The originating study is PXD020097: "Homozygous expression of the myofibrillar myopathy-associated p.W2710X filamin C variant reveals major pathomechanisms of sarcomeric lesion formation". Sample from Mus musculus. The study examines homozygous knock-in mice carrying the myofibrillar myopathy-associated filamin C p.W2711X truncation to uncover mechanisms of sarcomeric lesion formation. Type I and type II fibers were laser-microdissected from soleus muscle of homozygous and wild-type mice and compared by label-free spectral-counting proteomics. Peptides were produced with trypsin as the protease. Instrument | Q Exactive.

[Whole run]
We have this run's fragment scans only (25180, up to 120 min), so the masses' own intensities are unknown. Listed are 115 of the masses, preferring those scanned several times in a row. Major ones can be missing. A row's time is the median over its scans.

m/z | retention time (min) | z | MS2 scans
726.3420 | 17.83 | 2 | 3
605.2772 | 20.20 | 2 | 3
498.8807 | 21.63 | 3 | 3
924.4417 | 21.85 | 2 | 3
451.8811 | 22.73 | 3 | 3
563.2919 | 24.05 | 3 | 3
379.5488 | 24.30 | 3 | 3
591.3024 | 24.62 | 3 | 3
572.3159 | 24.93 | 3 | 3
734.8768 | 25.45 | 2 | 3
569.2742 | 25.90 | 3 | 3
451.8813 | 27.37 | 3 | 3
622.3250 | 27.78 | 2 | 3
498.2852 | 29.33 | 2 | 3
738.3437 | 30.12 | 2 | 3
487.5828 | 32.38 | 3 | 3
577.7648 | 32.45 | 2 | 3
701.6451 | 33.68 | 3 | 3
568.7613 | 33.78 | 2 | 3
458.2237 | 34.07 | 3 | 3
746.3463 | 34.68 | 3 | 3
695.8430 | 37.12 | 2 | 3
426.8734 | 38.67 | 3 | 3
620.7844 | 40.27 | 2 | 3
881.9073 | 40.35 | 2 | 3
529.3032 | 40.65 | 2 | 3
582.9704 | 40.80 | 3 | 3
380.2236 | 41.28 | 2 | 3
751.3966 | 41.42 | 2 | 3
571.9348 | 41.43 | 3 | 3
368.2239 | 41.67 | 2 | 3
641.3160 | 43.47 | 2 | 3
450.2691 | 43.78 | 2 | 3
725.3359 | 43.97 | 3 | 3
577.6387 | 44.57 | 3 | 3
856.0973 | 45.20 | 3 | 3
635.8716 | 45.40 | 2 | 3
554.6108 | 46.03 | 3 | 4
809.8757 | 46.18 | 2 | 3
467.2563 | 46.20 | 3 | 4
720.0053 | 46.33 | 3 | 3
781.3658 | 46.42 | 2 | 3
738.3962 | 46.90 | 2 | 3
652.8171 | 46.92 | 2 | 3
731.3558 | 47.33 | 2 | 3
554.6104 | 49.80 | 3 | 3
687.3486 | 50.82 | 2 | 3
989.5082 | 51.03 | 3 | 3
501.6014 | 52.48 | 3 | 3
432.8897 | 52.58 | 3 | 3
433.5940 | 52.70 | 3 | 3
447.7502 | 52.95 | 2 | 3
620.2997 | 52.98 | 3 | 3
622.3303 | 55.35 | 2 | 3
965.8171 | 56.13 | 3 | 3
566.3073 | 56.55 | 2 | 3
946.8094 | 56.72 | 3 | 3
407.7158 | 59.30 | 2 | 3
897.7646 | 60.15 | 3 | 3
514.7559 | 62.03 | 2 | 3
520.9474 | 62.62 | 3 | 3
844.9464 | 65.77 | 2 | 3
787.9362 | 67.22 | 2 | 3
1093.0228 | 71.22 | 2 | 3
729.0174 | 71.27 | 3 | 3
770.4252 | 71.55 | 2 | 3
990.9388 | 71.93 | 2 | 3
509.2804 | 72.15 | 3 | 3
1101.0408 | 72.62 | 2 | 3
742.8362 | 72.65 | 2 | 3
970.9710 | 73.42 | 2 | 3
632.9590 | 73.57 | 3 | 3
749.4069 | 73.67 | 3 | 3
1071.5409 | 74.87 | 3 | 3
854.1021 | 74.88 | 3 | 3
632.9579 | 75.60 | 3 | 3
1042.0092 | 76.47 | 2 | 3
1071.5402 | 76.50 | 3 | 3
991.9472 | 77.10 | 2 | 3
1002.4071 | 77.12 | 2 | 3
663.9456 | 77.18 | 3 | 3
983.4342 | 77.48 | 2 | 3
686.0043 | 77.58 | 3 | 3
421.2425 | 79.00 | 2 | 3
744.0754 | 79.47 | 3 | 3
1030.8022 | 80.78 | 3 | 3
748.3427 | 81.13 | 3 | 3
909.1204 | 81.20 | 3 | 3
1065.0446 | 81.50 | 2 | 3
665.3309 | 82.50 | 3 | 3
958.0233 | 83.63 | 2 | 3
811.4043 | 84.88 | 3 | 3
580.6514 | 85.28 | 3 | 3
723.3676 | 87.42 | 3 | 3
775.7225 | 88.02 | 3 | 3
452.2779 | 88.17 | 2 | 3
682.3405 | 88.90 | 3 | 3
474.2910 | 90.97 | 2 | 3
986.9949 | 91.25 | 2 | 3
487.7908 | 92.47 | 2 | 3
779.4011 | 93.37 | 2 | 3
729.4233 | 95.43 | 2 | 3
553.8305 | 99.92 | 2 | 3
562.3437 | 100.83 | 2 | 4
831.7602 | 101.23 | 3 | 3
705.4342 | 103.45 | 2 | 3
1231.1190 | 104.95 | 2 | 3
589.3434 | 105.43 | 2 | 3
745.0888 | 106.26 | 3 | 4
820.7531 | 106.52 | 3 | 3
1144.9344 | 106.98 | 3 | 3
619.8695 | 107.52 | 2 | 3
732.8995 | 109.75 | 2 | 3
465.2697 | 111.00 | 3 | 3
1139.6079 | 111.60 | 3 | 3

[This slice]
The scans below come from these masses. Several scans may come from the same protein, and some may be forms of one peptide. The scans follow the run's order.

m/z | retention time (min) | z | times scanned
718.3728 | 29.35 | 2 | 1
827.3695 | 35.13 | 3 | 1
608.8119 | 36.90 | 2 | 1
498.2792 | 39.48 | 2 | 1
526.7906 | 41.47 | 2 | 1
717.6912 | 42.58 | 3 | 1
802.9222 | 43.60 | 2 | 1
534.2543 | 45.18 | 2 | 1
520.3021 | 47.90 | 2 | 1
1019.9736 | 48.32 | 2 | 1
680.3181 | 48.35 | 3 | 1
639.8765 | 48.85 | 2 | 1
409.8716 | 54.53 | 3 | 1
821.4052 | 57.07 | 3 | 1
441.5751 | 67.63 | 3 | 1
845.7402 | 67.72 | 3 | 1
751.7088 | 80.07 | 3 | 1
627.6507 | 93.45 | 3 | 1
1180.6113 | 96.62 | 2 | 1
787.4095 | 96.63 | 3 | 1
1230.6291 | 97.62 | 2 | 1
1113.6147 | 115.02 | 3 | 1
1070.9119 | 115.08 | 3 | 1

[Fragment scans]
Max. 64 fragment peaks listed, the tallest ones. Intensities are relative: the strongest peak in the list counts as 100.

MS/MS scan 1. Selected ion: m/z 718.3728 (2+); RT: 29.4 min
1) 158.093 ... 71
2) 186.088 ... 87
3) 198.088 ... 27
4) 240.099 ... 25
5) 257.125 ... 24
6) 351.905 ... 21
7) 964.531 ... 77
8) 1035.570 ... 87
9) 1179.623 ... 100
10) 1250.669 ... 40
Putative IDs:
1. NAAGSASSSTSLK[Formyl]VK | 0.30
2. NAAGSASSSTSLKVK[Formyl] | 0.05
3. none of these | 0.65
The site of the modification is ambiguous.
Protein: Titin (Ttn, A2ASS6), if the peptide is right
What each peak is under the best match:
mz,ion
964.531,y9
1035.570,y10
1179.623,y12
1250.669,y13
186.088,b2
257.125,b3
240.099,b3-NH3
158.093,a2

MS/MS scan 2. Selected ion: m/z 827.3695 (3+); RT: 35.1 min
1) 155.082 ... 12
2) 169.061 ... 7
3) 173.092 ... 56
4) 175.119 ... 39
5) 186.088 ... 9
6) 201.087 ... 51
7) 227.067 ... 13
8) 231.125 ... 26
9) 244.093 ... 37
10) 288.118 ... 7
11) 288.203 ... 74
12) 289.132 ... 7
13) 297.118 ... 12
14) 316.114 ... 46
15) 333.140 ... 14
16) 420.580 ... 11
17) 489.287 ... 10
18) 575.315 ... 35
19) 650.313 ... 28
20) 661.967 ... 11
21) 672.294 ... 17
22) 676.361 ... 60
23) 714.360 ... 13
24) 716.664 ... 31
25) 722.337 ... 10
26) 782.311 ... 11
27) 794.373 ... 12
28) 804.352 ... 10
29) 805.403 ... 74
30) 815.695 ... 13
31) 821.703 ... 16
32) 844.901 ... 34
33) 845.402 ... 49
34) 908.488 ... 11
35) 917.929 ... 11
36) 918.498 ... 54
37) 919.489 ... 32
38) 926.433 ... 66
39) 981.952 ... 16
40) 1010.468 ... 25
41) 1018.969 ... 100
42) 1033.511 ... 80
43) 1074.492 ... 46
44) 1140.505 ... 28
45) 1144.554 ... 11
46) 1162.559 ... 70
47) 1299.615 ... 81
Putative IDs:
1. AEDQGQYTC[Carbamidomethyl]KHEDLETSAELR | 0.99
Protein: Titin (Ttn, A2ASS6)
What each peak is:
mz,ion
175.119,y1
288.203,y2
575.315,y5
676.361,y6
805.403,y7
918.498,y8
1033.511,y9
1162.559,y10
1299.615,y11
650.313,y11^2+
714.360,y12^2+
794.373,y13^2+
844.901,y14^2+
926.433,y15^2+
1018.969,y17^2+
722.337,y18^3+
1140.505,y19^2+
201.087,b2
316.114,b3
1144.554,y10-H2O
981.952,y16-NH3^2+
1010.468,y17-NH3^2+
1074.492,y18-NH3^2+
173.092,a2
288.118,a3
821.703,prec-NH3^3+
186.088,internal QG
244.093,internal DQ
289.132,internal C[Carbamidomethyl]K
845.402,y14^2+ isotope

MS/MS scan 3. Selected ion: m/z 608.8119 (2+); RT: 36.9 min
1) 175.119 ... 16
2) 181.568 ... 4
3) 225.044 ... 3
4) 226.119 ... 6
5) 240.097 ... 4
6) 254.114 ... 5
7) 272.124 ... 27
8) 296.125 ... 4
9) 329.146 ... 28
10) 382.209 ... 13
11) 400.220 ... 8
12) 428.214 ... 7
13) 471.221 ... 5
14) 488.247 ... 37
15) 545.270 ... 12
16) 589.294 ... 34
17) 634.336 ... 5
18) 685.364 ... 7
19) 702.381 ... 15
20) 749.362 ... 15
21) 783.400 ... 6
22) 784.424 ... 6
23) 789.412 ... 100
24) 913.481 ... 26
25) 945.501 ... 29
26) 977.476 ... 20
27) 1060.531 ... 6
Putative IDs:
1. [Formyl]-KDGVSITPSER | 0.45
2. K[Formyl]DGVSITPSER | 0.45
The site of the modification is ambiguous.
Protein: Titin (Ttn, A2ASS6)
What each peak is under the best match:
mz,ion
175.119,y1
488.247,y4
589.294,y5
702.381,y6
789.412,y7
945.501,y9
1060.531,y10
272.124,b2
329.146,b3
428.214,b4
471.221,y4-NH3
254.114,b2-H2O
400.220,a4

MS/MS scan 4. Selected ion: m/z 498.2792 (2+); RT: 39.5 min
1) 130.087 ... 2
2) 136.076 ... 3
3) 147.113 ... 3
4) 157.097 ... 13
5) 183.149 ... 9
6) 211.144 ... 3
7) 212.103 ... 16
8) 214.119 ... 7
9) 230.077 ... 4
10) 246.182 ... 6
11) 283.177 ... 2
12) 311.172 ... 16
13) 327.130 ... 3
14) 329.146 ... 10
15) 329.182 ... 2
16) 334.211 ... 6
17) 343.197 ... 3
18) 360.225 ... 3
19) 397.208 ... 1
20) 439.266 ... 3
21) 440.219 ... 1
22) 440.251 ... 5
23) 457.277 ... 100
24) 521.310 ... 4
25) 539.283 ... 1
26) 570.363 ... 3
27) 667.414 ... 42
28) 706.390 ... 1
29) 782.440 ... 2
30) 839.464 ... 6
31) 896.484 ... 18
Putative IDs:
1. VGGDPIPNVK | 0.99
Protein: Titin (Ttn, A2ASS6)
What each peak is:
mz,ion
147.113,y1
246.182,y2
360.225,y3
457.277,y4
570.363,y5
667.414,y6
334.211,y6^2+
782.440,y7
839.464,y8
896.484,y9
157.097,b2
214.119,b3
329.146,b4
539.283,b6
130.087,y1-NH3
343.197,y3-NH3
439.266,y4-H2O
440.251,y4-NH3
183.149,internal PI-CO
211.144,internal PI
212.103,internal PN
230.077,internal GGD
311.172,internal PNV
327.130,internal GGDP
521.310,internal PIPNV

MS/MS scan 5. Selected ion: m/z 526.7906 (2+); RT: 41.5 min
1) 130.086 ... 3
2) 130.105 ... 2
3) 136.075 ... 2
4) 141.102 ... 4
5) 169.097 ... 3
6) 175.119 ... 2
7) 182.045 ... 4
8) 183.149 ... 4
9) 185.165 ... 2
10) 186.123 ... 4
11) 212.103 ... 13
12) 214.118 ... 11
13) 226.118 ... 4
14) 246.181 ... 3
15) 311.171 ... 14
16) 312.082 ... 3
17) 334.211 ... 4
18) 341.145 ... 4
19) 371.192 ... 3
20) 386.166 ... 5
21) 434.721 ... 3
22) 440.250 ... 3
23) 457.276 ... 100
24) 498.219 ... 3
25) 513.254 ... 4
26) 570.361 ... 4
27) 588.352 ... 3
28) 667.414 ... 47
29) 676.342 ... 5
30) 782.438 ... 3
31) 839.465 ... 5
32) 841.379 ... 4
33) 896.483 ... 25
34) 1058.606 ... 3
Compared with scan 4, the neutral mass is about 57.02 Da heavier. Recurring here: scan 4's y2, y4, y5, y6, y6^2+, y7, y8 and y9. Moved by the same mass: scan 4's b2 to 214.118, b4 to 386.166.
Putative IDs:
1. [Carbamidomethyl]-VGGDPIPNVK | 0.75
2. none of these | 0.25
Protein: Titin (Ttn, A2ASS6), if the peptide is right
What each peak is:
mz,ion
246.181,y2
457.276,y4
570.361,y5
667.414,y6
334.211,y6^2+
782.438,y7
839.465,y8
896.483,y9
214.118,b2
386.166,b4
130.086,y1-NH3
440.250,y4-NH3
186.123,a2
212.103,internal PN
311.171,internal PNV

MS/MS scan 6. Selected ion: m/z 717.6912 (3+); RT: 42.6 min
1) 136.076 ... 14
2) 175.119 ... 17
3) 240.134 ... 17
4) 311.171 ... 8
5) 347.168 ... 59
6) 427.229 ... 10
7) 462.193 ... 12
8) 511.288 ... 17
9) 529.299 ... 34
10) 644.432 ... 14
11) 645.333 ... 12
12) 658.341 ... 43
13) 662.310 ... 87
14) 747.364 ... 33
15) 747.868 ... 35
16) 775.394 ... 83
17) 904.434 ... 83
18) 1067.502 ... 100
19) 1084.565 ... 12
Putative IDs:
1. GTEKLEPSNKYEISIDGDR | 0.99
Protein: Titin (Ttn, A2ASS6)
What each peak is:
mz,ion
175.119,y1
347.168,y3
462.193,y4
662.310,y6
775.394,y7
904.434,y8
1067.502,y9
747.364,y13^2+
529.299,b5
658.341,b6
1084.565,b10
511.288,b5-H2O
427.229,internal PSNK
136.076,immonium Y
747.868,y13^2+ isotope

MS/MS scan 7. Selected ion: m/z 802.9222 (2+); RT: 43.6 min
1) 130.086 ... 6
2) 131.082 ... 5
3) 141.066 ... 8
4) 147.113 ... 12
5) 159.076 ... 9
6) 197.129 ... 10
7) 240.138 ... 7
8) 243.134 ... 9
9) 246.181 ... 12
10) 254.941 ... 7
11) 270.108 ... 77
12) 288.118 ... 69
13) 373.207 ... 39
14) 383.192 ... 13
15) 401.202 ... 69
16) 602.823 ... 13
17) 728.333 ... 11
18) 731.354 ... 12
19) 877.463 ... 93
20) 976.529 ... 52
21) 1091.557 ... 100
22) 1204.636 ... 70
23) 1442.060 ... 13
Putative IDs:
1. ASEIIDVSSKAEEVK | 0.99
Protein: Titin (Ttn, A2ASS6)
What each peak is:
mz,ion
147.113,y1
246.181,y2
877.463,y8
976.529,y9
1091.557,y10
1204.636,y11
602.823,y11^2+
159.076,b2
288.118,b3
401.202,b4
130.086,y1-NH3
141.066,b2-H2O
270.108,b3-H2O
383.192,b4-H2O
131.082,a2
373.207,a4
243.134,internal EI

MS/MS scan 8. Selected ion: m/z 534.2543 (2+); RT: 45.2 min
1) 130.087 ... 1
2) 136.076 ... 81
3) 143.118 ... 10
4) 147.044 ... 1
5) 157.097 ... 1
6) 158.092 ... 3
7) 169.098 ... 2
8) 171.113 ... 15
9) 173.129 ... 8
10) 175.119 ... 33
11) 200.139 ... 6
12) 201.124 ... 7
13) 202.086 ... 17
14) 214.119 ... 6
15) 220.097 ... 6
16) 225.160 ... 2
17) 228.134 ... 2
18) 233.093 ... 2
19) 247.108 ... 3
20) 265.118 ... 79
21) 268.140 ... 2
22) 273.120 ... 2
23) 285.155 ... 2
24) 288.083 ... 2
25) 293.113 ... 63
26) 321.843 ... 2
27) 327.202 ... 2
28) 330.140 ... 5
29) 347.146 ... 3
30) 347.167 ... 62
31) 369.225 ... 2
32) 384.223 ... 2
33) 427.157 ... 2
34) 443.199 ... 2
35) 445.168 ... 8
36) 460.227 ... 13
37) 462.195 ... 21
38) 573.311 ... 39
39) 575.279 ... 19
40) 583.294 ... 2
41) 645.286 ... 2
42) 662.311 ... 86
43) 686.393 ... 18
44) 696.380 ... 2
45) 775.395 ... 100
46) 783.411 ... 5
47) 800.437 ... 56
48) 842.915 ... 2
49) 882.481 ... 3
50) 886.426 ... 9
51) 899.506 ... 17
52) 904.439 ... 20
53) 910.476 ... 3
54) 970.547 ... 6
Against scan 6, the neutral mass is about 1083.56 Da lighter. Recurring here: that scan's y1, y3, y4, y6, y7 and y8.
Putative IDs:
1. YEISIDGDR | 0.99
Protein: Titin (Ttn, A2ASS6)
What each peak is:
mz,ion
175.119,y1
347.167,y3
462.195,y4
575.279,y5
662.311,y6
775.395,y7
904.439,y8
293.113,b2
158.092,y1-NH3
273.120,y2-NH3
330.140,y3-NH3
445.168,y4-NH3
645.286,y6-NH3
886.426,y8-H2O
265.118,a2
173.129,internal IS-CO
201.124,internal IS
288.083,internal DGD
136.076,immonium Y

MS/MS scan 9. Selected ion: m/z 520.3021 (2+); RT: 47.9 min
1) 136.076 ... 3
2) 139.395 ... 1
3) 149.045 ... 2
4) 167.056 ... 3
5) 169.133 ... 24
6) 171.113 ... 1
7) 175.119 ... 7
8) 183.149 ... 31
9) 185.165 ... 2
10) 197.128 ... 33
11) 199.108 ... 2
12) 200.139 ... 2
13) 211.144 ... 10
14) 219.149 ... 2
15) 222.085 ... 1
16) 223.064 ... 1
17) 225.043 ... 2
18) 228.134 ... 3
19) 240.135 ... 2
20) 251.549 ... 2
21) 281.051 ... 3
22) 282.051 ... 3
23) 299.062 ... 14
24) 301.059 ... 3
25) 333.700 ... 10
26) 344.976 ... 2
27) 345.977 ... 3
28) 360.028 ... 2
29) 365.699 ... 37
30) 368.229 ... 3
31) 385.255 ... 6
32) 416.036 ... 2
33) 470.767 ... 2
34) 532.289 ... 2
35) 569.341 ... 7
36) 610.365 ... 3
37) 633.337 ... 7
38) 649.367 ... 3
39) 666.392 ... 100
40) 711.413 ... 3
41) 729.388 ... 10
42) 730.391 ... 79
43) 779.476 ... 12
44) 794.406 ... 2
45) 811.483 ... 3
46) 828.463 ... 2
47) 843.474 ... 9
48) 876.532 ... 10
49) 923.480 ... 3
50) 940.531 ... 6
Putative IDs:
1. VPIPTM[Oxidation]PIR | 0.99
Protein: Titin (Ttn, A2ASS6)
What each peak is:
mz,ion
175.119,y1
385.255,y3
532.289,y4
633.337,y5
730.391,y6
365.699,y6^2+
843.474,y7
940.531,y8
470.767,y8^2+
197.128,b2
368.229,y3-NH3
569.341,y5-CH4SO
666.392,y6-CH4SO
333.700,y6-CH4SO^2+
779.476,y7-CH4SO
876.532,y8-CH4SO
169.133,a2
171.113,internal PT-CO
183.149,internal PI-CO
199.108,internal PT
211.144,internal PI

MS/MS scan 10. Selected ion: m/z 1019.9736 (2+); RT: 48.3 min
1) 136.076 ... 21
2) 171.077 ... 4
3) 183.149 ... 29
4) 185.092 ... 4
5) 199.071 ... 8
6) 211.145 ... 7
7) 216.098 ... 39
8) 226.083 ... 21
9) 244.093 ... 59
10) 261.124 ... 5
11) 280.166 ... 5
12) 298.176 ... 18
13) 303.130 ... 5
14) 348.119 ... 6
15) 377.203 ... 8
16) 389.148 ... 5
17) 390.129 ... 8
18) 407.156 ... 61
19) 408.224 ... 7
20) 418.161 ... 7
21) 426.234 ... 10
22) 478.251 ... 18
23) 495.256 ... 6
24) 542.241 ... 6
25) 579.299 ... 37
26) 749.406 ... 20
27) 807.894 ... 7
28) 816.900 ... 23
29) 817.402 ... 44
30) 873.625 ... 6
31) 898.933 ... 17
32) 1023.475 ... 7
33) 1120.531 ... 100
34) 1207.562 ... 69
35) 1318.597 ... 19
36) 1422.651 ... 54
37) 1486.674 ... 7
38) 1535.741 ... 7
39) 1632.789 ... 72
Putative IDs:
1. NEYPLSQSPNC[Carbamidomethyl]GITTTEK | 0.99
Protein: Titin (Ttn, A2ASS6)
What each peak is:
mz,ion
377.203,y3
478.251,y4
579.299,y5
749.406,y7
1023.475,y9
1120.531,y10
1207.562,y11
1422.651,y13
1535.741,y14
1632.789,y15
816.900,y15^2+
244.093,b2
407.156,b3
1318.597,y12-NH3
807.894,y15-H2O^2+
226.083,b2-H2O
389.148,b3-H2O
390.129,b3-NH3
216.098,a2
183.149,internal PL-CO
185.092,internal SP
211.145,internal PL
261.124,internal YP
280.166,internal PLS-H2O
298.176,internal PLS
303.130,internal SQS
426.234,internal PLSQ
542.241,internal PNC[Carbamidomethyl]GI
136.076,immonium Y
817.402,y15^2+ isotope

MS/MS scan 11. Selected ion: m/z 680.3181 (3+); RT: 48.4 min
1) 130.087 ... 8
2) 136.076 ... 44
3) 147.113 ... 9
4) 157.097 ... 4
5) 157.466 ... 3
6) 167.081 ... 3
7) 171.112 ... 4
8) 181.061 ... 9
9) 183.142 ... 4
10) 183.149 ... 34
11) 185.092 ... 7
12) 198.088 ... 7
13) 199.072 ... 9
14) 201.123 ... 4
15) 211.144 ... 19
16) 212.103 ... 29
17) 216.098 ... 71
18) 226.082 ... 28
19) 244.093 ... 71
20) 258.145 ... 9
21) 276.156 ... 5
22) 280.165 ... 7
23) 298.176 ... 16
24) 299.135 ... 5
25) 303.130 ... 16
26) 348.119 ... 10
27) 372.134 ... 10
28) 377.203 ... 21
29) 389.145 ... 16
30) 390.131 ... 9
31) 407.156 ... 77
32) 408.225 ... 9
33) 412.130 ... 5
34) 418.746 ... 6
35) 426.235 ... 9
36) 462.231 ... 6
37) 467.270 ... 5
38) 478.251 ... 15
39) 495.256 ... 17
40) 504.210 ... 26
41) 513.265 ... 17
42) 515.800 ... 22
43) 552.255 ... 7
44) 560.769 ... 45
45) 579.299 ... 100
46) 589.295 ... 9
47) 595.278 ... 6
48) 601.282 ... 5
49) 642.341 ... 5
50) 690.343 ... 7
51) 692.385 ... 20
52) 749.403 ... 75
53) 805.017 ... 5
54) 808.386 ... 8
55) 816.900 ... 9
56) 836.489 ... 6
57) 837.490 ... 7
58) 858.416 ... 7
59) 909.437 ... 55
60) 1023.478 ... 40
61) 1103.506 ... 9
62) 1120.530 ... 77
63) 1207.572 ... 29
Same neutral mass as scan 10, at another charge and at about the same time. The peaks in common include that scan's y3, y4, y5, y7, y9, y10, y11 and y15^2+.
Putative IDs:
1. NEYPLSQSPNC[Carbamidomethyl]GITTTEK | 0.99
Protein: Titin (Ttn, A2ASS6)
What each peak is:
mz,ion
147.113,y1
276.156,y2
377.203,y3
478.251,y4
579.299,y5
692.385,y6
749.403,y7
909.437,y8
1023.478,y9
1120.530,y10
560.769,y10^2+
1207.572,y11
816.900,y15^2+
244.093,b2
407.156,b3
504.210,b4
130.087,y1-NH3
258.145,y2-H2O
1103.506,y10-NH3
552.255,y10-NH3^2+
595.278,y11-H2O^2+
808.386,y15-NH3^2+
226.082,b2-H2O
389.145,b3-H2O
390.131,b3-NH3
216.098,a2
157.097,internal SP-CO
167.081,internal SP-H2O
171.112,internal GI
183.149,internal PL-CO
185.092,internal SP
201.123,internal LS
211.144,internal PL
212.103,internal PN
280.165,internal PLS-H2O
298.176,internal PLS
299.135,internal SPN
303.130,internal SQS
372.134,internal PNC[Carbamidomethyl]
426.235,internal PLSQ
513.265,internal PLSQS
136.076,immonium Y

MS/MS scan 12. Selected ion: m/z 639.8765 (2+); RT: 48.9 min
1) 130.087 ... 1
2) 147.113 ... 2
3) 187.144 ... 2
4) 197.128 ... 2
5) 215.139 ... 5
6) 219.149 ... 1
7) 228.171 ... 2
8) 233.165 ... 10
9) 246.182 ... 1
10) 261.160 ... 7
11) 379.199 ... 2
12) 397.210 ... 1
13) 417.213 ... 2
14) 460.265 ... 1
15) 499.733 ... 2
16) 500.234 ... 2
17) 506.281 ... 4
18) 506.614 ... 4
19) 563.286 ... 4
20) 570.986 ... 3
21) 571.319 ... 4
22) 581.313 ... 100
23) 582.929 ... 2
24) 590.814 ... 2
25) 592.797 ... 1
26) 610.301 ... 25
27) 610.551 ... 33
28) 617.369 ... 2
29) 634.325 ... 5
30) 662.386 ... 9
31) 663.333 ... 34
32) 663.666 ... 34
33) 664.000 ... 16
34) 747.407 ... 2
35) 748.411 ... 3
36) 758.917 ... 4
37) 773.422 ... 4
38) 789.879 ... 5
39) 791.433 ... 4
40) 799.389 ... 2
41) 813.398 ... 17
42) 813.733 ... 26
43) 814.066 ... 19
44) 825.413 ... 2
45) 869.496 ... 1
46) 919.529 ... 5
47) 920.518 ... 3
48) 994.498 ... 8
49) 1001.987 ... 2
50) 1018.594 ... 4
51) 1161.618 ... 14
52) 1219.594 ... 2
Putative IDs:
1. LFVKEPATFVK | 0.90
Protein: Titin (Ttn, A2ASS6)
What each peak is:
mz,ion
147.113,y1
246.182,y2
662.386,y6
791.433,y7
919.529,y8
460.265,y8^2+
1018.594,y9
261.160,b2
617.369,b5
130.087,y1-NH3
228.171,y2-H2O
773.422,y7-H2O
233.165,a2

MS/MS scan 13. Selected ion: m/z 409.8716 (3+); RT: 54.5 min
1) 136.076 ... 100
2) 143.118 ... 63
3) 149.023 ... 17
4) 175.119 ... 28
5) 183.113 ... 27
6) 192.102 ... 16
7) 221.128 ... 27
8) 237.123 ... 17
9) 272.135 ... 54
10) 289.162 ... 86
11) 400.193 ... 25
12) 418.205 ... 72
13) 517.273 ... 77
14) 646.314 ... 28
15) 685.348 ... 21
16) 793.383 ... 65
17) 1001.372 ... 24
Putative IDs:
1. GLYTFEVENR | 0.99
Protein: Titin (Ttn, A2ASS6)
What each peak is:
mz,ion
175.119,y1
289.162,y2
418.205,y3
517.273,y4
646.314,y5
793.383,y6
272.135,y2-NH3
400.193,y3-H2O
143.118,a2
136.076,immonium Y

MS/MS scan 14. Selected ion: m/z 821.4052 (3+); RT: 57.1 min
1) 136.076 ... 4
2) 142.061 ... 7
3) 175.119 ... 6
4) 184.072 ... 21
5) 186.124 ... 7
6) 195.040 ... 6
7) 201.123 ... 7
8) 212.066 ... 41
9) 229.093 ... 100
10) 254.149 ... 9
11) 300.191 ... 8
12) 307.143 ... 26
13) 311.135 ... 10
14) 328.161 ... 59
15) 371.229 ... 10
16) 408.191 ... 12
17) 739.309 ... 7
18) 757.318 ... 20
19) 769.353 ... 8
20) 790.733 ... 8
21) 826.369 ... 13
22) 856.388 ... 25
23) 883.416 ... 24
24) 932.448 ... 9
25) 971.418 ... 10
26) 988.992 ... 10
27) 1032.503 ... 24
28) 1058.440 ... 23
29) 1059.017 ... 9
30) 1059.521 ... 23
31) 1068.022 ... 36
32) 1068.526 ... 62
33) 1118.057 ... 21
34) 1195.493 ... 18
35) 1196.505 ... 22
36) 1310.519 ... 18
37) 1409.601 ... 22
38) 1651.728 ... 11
Putative IDs:
1. NNVASLVINKVDHSDVGEYTC[Carbamidomethyl]K | 0.99
Protein: Titin (Ttn, A2ASS6)
What each peak is:
mz,ion
307.143,y2
408.191,y3
757.318,y6
856.388,y7
971.418,y8
1058.440,y9
1195.493,y10
1310.519,y11
1409.601,y12
769.353,y13^2+
1651.728,y14
826.369,y14^2+
932.448,y16^2+
988.992,y17^2+
1032.503,y18^2+
1068.022,y19^2+
229.093,b2
328.161,b3
739.309,y6-H2O
1059.017,y19-H2O^2+
1059.521,y19-NH3^2+
212.066,b2-NH3
311.135,b3-NH3
201.123,internal SL
300.191,internal SLV
371.229,internal VASL
136.076,immonium Y
1068.526,y19^2+ isotope
1196.505,y10 isotope

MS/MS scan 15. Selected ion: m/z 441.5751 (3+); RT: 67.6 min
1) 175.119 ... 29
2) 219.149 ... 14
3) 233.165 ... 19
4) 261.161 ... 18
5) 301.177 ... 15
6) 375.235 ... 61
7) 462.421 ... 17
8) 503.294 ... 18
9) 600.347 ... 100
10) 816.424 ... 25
Putative IDs:
1. LFFVSEPQSIR | 0.99
Protein: Titin (Ttn, A2ASS6)
What each peak is:
mz,ion
175.119,y1
375.235,y3
503.294,y4
600.347,y5
816.424,y7
261.161,b2
233.165,a2

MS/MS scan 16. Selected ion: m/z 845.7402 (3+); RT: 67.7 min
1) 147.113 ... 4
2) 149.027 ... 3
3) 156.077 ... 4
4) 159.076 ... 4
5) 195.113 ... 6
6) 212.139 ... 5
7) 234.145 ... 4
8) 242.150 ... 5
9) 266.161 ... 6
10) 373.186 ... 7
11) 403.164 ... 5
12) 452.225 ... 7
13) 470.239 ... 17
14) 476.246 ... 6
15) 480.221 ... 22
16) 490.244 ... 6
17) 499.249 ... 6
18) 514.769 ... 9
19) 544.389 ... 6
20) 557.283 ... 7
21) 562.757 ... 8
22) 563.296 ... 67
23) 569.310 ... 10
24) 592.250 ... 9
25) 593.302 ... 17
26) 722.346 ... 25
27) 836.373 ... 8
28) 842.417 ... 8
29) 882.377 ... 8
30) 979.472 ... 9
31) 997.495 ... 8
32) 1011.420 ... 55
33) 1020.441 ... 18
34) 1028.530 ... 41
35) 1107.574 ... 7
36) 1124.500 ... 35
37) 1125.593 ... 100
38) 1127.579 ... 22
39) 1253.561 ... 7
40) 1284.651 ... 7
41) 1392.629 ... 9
Putative IDs:
1. GADVHLEC[Carbamidomethyl]ELQGTPPFQVSWHK | 0.90
Protein: Titin (Ttn, A2ASS6)
What each peak is:
mz,ion
147.113,y1
557.283,y4
1028.530,y8
514.769,y8^2+
1125.593,y9
563.296,y9^2+
480.221,b5
593.302,b6
722.346,b7
882.377,b8
1011.420,b9
1124.500,b10
562.757,b10^2+
266.161,y2-H2O
1107.574,y9-H2O
1392.629,b13-H2O
452.225,a5
159.076,internal GT
195.113,internal PP
242.150,internal LQ
373.186,internal PFQ
403.164,internal LEC[Carbamidomethyl]
470.239,internal PPFQ
569.310,internal PPFQV

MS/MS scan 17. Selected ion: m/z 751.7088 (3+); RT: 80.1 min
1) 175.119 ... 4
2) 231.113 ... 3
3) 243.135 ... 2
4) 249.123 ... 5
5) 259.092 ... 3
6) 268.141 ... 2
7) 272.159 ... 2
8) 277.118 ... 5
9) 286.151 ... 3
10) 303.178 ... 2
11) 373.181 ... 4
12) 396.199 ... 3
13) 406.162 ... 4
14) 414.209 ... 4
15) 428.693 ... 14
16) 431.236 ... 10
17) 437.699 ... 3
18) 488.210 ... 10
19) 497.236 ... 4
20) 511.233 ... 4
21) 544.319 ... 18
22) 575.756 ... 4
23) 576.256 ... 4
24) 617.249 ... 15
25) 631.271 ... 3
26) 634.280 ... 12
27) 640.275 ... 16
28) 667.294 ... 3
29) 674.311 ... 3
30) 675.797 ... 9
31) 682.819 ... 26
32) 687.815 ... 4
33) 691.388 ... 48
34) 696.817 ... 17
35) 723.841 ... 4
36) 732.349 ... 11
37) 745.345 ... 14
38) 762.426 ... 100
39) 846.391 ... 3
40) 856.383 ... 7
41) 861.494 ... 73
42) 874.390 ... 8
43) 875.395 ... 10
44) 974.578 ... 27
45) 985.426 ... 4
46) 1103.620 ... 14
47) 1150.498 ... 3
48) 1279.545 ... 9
Putative IDs:
1. SERDEKEFEELVAFIQQR | 0.99
Protein: Titin (Ttn, A2ASS6)
What each peak is:
mz,ion
175.119,y1
303.178,y2
431.236,y3
544.319,y4
691.388,y5
762.426,y6
861.494,y7
974.578,y8
1103.620,y9
373.181,b3
488.210,b4
617.249,b5
745.345,b6
874.390,b7
437.699,b7^2+
511.233,b8^2+
1150.498,b9
575.756,b9^2+
1279.545,b10
640.275,b10^2+
696.817,b11^2+
286.151,y2-NH3
414.209,y3-NH3
856.383,b7-H2O
428.693,b7-H2O^2+
631.271,b10-H2O^2+
687.815,b11-H2O^2+
846.391,b14-H2O^2+
243.135,internal EL
249.123,internal EF-CO
259.092,internal EE
277.118,internal EF
406.162,internal EFE
576.256,b9^2+ isotope

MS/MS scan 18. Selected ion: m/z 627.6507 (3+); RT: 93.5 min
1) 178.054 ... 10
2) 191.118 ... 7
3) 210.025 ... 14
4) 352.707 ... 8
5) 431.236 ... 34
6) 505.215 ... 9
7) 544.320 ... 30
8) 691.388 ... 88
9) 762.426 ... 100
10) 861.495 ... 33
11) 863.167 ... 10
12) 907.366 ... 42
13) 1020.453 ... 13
Relative to scan 17, the neutral mass is about 372.17 Da lighter. The peaks in common include scan 17's y3, y4, y5, y6 and y7. Shifted by that mass: that scan's b10 to 907.366 (b7 here).
Putative IDs:
1. DEKEFEELVAFIQQR | 0.90
Protein: Titin (Ttn, A2ASS6)
What each peak is:
mz,ion
431.236,y3
544.320,y4
691.388,y5
762.426,y6
861.495,y7
907.366,b7
1020.453,b8

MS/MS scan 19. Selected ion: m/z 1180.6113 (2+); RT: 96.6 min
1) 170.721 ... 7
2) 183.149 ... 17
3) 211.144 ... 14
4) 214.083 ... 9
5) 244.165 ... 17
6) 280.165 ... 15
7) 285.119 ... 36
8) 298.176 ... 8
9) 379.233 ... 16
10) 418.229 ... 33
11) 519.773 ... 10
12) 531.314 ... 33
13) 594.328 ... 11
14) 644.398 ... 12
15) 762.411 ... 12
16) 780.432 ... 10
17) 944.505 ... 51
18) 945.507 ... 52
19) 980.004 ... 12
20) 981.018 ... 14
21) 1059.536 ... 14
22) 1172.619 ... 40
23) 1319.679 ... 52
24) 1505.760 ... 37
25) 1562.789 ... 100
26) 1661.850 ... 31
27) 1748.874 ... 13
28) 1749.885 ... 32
Putative IDs:
1. VSGSAPISVGWFLDGNEIISSPK | 0.99
Protein: Titin (Ttn, A2ASS6)
What each peak is:
mz,ion
244.165,y2
418.229,y4
531.314,y5
644.398,y6
944.505,y9
1059.536,y10
1172.619,y11
1319.679,y12
1505.760,y13
1562.789,y14
1661.850,y15
1748.874,y16
980.004,y18^2+
594.328,b7-H2O
780.432,b9-H2O
183.149,internal PI-CO
211.144,internal PI
280.165,internal PIS-H2O
298.176,internal PIS
945.507,y9 isotope

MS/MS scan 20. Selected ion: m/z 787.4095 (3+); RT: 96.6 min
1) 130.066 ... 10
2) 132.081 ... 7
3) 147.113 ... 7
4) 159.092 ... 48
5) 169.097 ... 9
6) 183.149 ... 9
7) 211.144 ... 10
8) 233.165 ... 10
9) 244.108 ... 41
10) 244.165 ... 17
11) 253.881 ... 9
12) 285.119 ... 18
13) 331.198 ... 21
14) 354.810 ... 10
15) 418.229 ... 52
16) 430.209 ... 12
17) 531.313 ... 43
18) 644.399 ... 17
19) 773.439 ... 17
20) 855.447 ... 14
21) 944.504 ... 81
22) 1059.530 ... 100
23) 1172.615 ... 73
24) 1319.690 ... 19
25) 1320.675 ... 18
Same neutral mass as scan 19, in a different charge state and at about the same time. Recurring here: that scan's y2, y4, y5, y6, y9, y10, y11 and y12.
Putative IDs:
1. VSGSAPISVGWFLDGNEIISSPK | 0.99
Protein: Titin (Ttn, A2ASS6)
What each peak is:
mz,ion
147.113,y1
244.165,y2
331.198,y3
418.229,y4
531.313,y5
644.399,y6
773.439,y7
944.504,y9
1059.530,y10
1172.615,y11
1319.690,y12
169.097,b2-H2O
183.149,internal PI-CO
211.144,internal PI
244.108,internal GW
430.209,internal SVGW
159.092,immonium W

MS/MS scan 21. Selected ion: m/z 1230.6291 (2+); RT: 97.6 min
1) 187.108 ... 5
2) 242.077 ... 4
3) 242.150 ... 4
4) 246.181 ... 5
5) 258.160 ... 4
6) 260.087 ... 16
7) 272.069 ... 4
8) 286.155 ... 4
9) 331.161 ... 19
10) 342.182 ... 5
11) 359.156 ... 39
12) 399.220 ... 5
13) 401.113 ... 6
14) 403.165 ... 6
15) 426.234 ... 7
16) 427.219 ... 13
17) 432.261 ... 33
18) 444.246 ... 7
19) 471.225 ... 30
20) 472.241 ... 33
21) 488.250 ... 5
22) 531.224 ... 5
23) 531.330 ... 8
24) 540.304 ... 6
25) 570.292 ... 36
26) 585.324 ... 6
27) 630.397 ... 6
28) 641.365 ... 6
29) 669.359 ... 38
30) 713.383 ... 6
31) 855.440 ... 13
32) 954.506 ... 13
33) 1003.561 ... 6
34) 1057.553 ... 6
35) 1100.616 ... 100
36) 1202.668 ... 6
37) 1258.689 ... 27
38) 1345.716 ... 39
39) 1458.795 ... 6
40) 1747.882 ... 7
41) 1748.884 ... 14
Putative IDs:
1. GSDVILQC[Carbamidomethyl]EISGTPPFEVVWVK | 0.99
Protein: Titin (Ttn, A2ASS6)
What each peak is:
mz,ion
246.181,y2
432.261,y3
531.330,y4
630.397,y5
1003.561,y8
1100.616,y9
1258.689,y11
1345.716,y12
1458.795,y13
1747.882,y15
260.087,b3
359.156,b4
472.241,b5
585.324,b6
713.383,b7
242.077,b3-H2O
331.161,a4
444.246,a5
242.150,internal LQ
258.160,internal VW-CO
286.155,internal VW
342.182,internal PPF
403.165,internal C[Carbamidomethyl]EI
471.225,internal PPFE
531.224,internal LQC[Carbamidomethyl]E
570.292,internal PPFEV
669.359,internal PPFEVV
1748.884,y15 isotope

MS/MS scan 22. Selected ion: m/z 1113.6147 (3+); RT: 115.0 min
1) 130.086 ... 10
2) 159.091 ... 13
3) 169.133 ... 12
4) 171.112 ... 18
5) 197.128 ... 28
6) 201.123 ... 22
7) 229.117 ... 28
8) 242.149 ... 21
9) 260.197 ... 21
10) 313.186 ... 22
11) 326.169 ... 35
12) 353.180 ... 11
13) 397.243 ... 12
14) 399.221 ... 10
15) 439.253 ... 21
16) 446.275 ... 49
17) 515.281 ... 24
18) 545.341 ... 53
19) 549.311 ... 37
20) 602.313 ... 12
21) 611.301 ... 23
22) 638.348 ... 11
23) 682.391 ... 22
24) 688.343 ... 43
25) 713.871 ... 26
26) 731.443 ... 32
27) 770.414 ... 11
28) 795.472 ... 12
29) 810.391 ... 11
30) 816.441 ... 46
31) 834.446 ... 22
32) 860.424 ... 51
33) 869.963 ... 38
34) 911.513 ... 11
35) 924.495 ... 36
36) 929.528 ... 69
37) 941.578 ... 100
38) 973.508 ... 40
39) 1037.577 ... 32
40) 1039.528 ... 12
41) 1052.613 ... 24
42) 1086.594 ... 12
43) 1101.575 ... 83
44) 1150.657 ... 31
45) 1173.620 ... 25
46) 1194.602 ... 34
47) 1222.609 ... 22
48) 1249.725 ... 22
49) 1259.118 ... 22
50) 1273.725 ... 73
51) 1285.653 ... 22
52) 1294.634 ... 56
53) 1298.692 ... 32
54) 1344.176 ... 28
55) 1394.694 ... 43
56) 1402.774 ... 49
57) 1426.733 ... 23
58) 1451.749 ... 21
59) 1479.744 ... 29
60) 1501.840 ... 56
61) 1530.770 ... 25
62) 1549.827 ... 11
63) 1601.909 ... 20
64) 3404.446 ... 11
Putative IDs:
1. KLSDASTLIGDPVELQAVVEGFQPISVVWLK | 0.99
Protein: Titin (Ttn, A2ASS6)
What each peak is:
mz,ion
260.197,y2
446.275,y3
545.341,y4
731.443,y6
941.578,y8
1273.725,y11
1402.774,y12
1501.840,y13
515.281,b5
602.313,b6
816.441,b8
929.528,b9
1101.575,b11
1426.733,b14
713.871,b14^2+
770.414,b15^2+
834.446,b16^2+
869.963,b17^2+
130.086,y1-NH3
1052.613,y9-NH3
911.513,b9-H2O
169.133,internal PV-CO
171.112,internal IG
197.128,internal PV
201.123,internal LS
229.117,internal VE
242.149,internal LQ
313.186,internal LQA
326.169,internal PVE
397.243,internal PISV
399.221,internal LIGD
439.253,internal PVEL
638.348,internal PVELQA
682.391,internal PISVVW
159.091,immonium W

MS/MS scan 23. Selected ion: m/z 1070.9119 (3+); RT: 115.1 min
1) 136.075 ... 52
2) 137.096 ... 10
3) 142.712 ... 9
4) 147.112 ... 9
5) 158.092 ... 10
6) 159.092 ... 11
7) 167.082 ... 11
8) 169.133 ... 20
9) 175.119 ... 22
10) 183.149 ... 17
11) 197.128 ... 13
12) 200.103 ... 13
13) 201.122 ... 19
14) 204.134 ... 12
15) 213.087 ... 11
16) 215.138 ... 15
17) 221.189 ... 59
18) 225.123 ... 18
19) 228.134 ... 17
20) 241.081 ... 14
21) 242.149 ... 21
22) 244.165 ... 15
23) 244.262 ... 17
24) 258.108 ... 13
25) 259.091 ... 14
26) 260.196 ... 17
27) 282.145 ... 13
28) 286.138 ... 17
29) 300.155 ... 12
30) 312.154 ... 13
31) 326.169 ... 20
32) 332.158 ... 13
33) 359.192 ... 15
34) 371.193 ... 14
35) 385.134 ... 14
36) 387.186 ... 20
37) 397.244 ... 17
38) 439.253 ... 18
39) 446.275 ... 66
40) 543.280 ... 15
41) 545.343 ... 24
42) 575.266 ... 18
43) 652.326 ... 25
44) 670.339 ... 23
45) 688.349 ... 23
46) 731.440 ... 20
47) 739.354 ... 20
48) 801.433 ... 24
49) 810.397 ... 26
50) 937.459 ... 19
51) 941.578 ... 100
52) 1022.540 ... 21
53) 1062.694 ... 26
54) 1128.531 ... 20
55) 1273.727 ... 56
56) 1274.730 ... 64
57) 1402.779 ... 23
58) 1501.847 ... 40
Relative to scan 22, the neutral mass is about 128.11 Da lighter. Recurring here: scan 22's y2, y3, y4, y6, y8, y11, y12 and y13. Shifted by that mass: scan 22's b8 to 688.349 (b7 here), b9 to 801.433 (b8 here).
Putative IDs:
1. LSDASTLIGDPVELQAVVEGFQPISVVWLK | 0.90
Protein: Titin (Ttn, A2ASS6)
What each peak is:
mz,ion
147.112,y1
260.196,y2
446.275,y3
545.343,y4
731.440,y6
941.578,y8
1273.727,y11
1402.779,y12
1501.847,y13
201.122,b2
387.186,b4
575.266,b6
688.349,b7
801.433,b8
670.339,b7-H2O
359.192,a4
286.138,internal IGD
312.154,internal DPV
326.169,internal PVE
371.193,internal ELQ
397.244,internal PISV
439.253,internal PVEL
159.092,immonium W
1274.730,y11 isotope

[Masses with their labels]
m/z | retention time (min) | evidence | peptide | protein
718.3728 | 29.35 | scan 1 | NAAGSASSSTSLK[Formyl]VK (only a guess) | Ttn, if the peptide is right
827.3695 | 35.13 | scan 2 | AEDQGQYTC[Carbamidomethyl]KHEDLETSAELR | Ttn
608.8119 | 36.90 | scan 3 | [Formyl]-KDGVSITPSER (site uncertain) | Ttn
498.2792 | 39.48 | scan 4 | VGGDPIPNVK | Ttn
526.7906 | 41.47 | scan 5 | [Carbamidomethyl]-VGGDPIPNVK (uncertain) | Ttn, if the peptide is right
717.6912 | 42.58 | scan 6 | GTEKLEPSNKYEISIDGDR | Ttn
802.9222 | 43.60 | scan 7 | ASEIIDVSSKAEEVK | Ttn
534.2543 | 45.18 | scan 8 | YEISIDGDR | Ttn
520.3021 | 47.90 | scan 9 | VPIPTM[Oxidation]PIR | Ttn
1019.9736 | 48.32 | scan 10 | NEYPLSQSPNC[Carbamidomethyl]GITTTEK | Ttn
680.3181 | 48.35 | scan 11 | NEYPLSQSPNC[Carbamidomethyl]GITTTEK | Ttn
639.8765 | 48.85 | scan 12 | LFVKEPATFVK | Ttn
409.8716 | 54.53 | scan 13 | GLYTFEVENR | Ttn
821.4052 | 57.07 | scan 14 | NNVASLVINKVDHSDVGEYTC[Carbamidomethyl]K | Ttn
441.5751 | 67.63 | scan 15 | LFFVSEPQSIR | Ttn
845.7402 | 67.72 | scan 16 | GADVHLEC[Carbamidomethyl]ELQGTPPFQVSWHK | Ttn
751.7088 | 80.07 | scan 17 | SERDEKEFEELVAFIQQR | Ttn
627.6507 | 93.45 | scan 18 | DEKEFEELVAFIQQR | Ttn
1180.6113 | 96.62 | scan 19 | VSGSAPISVGWFLDGNEIISSPK | Ttn
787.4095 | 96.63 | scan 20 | VSGSAPISVGWFLDGNEIISSPK | Ttn
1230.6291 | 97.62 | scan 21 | GSDVILQC[Carbamidomethyl]EISGTPPFEVVWVK | Ttn
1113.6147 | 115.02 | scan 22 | KLSDASTLIGDPVELQAVVEGFQPISVVWLK | Ttn
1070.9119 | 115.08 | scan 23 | LSDASTLIGDPVELQAVVEGFQPISVVWLK | Ttn

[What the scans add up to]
- Scans 2, 3, 4, 6, 7, 8, 9, 10, 11, 12, 13, 14, 15, 16, 17, 18, 19, 20, 21, 22 and 23: 19 peptides of Titin (Ttn, A2ASS6). These scans cover residues 6868-6878, 6909-6919, 7360-7381, 7444-7474, 7601-7610, 7652-7674, 7851-7868, 7960-7981, 8301-8322, 9342-9352, 9365-9374, 9520-9537, 9581-9599, 9696-9716, 9830-9838 and 9912-9926 of its 35213 residues. Scans 1 and 5 may belong here too.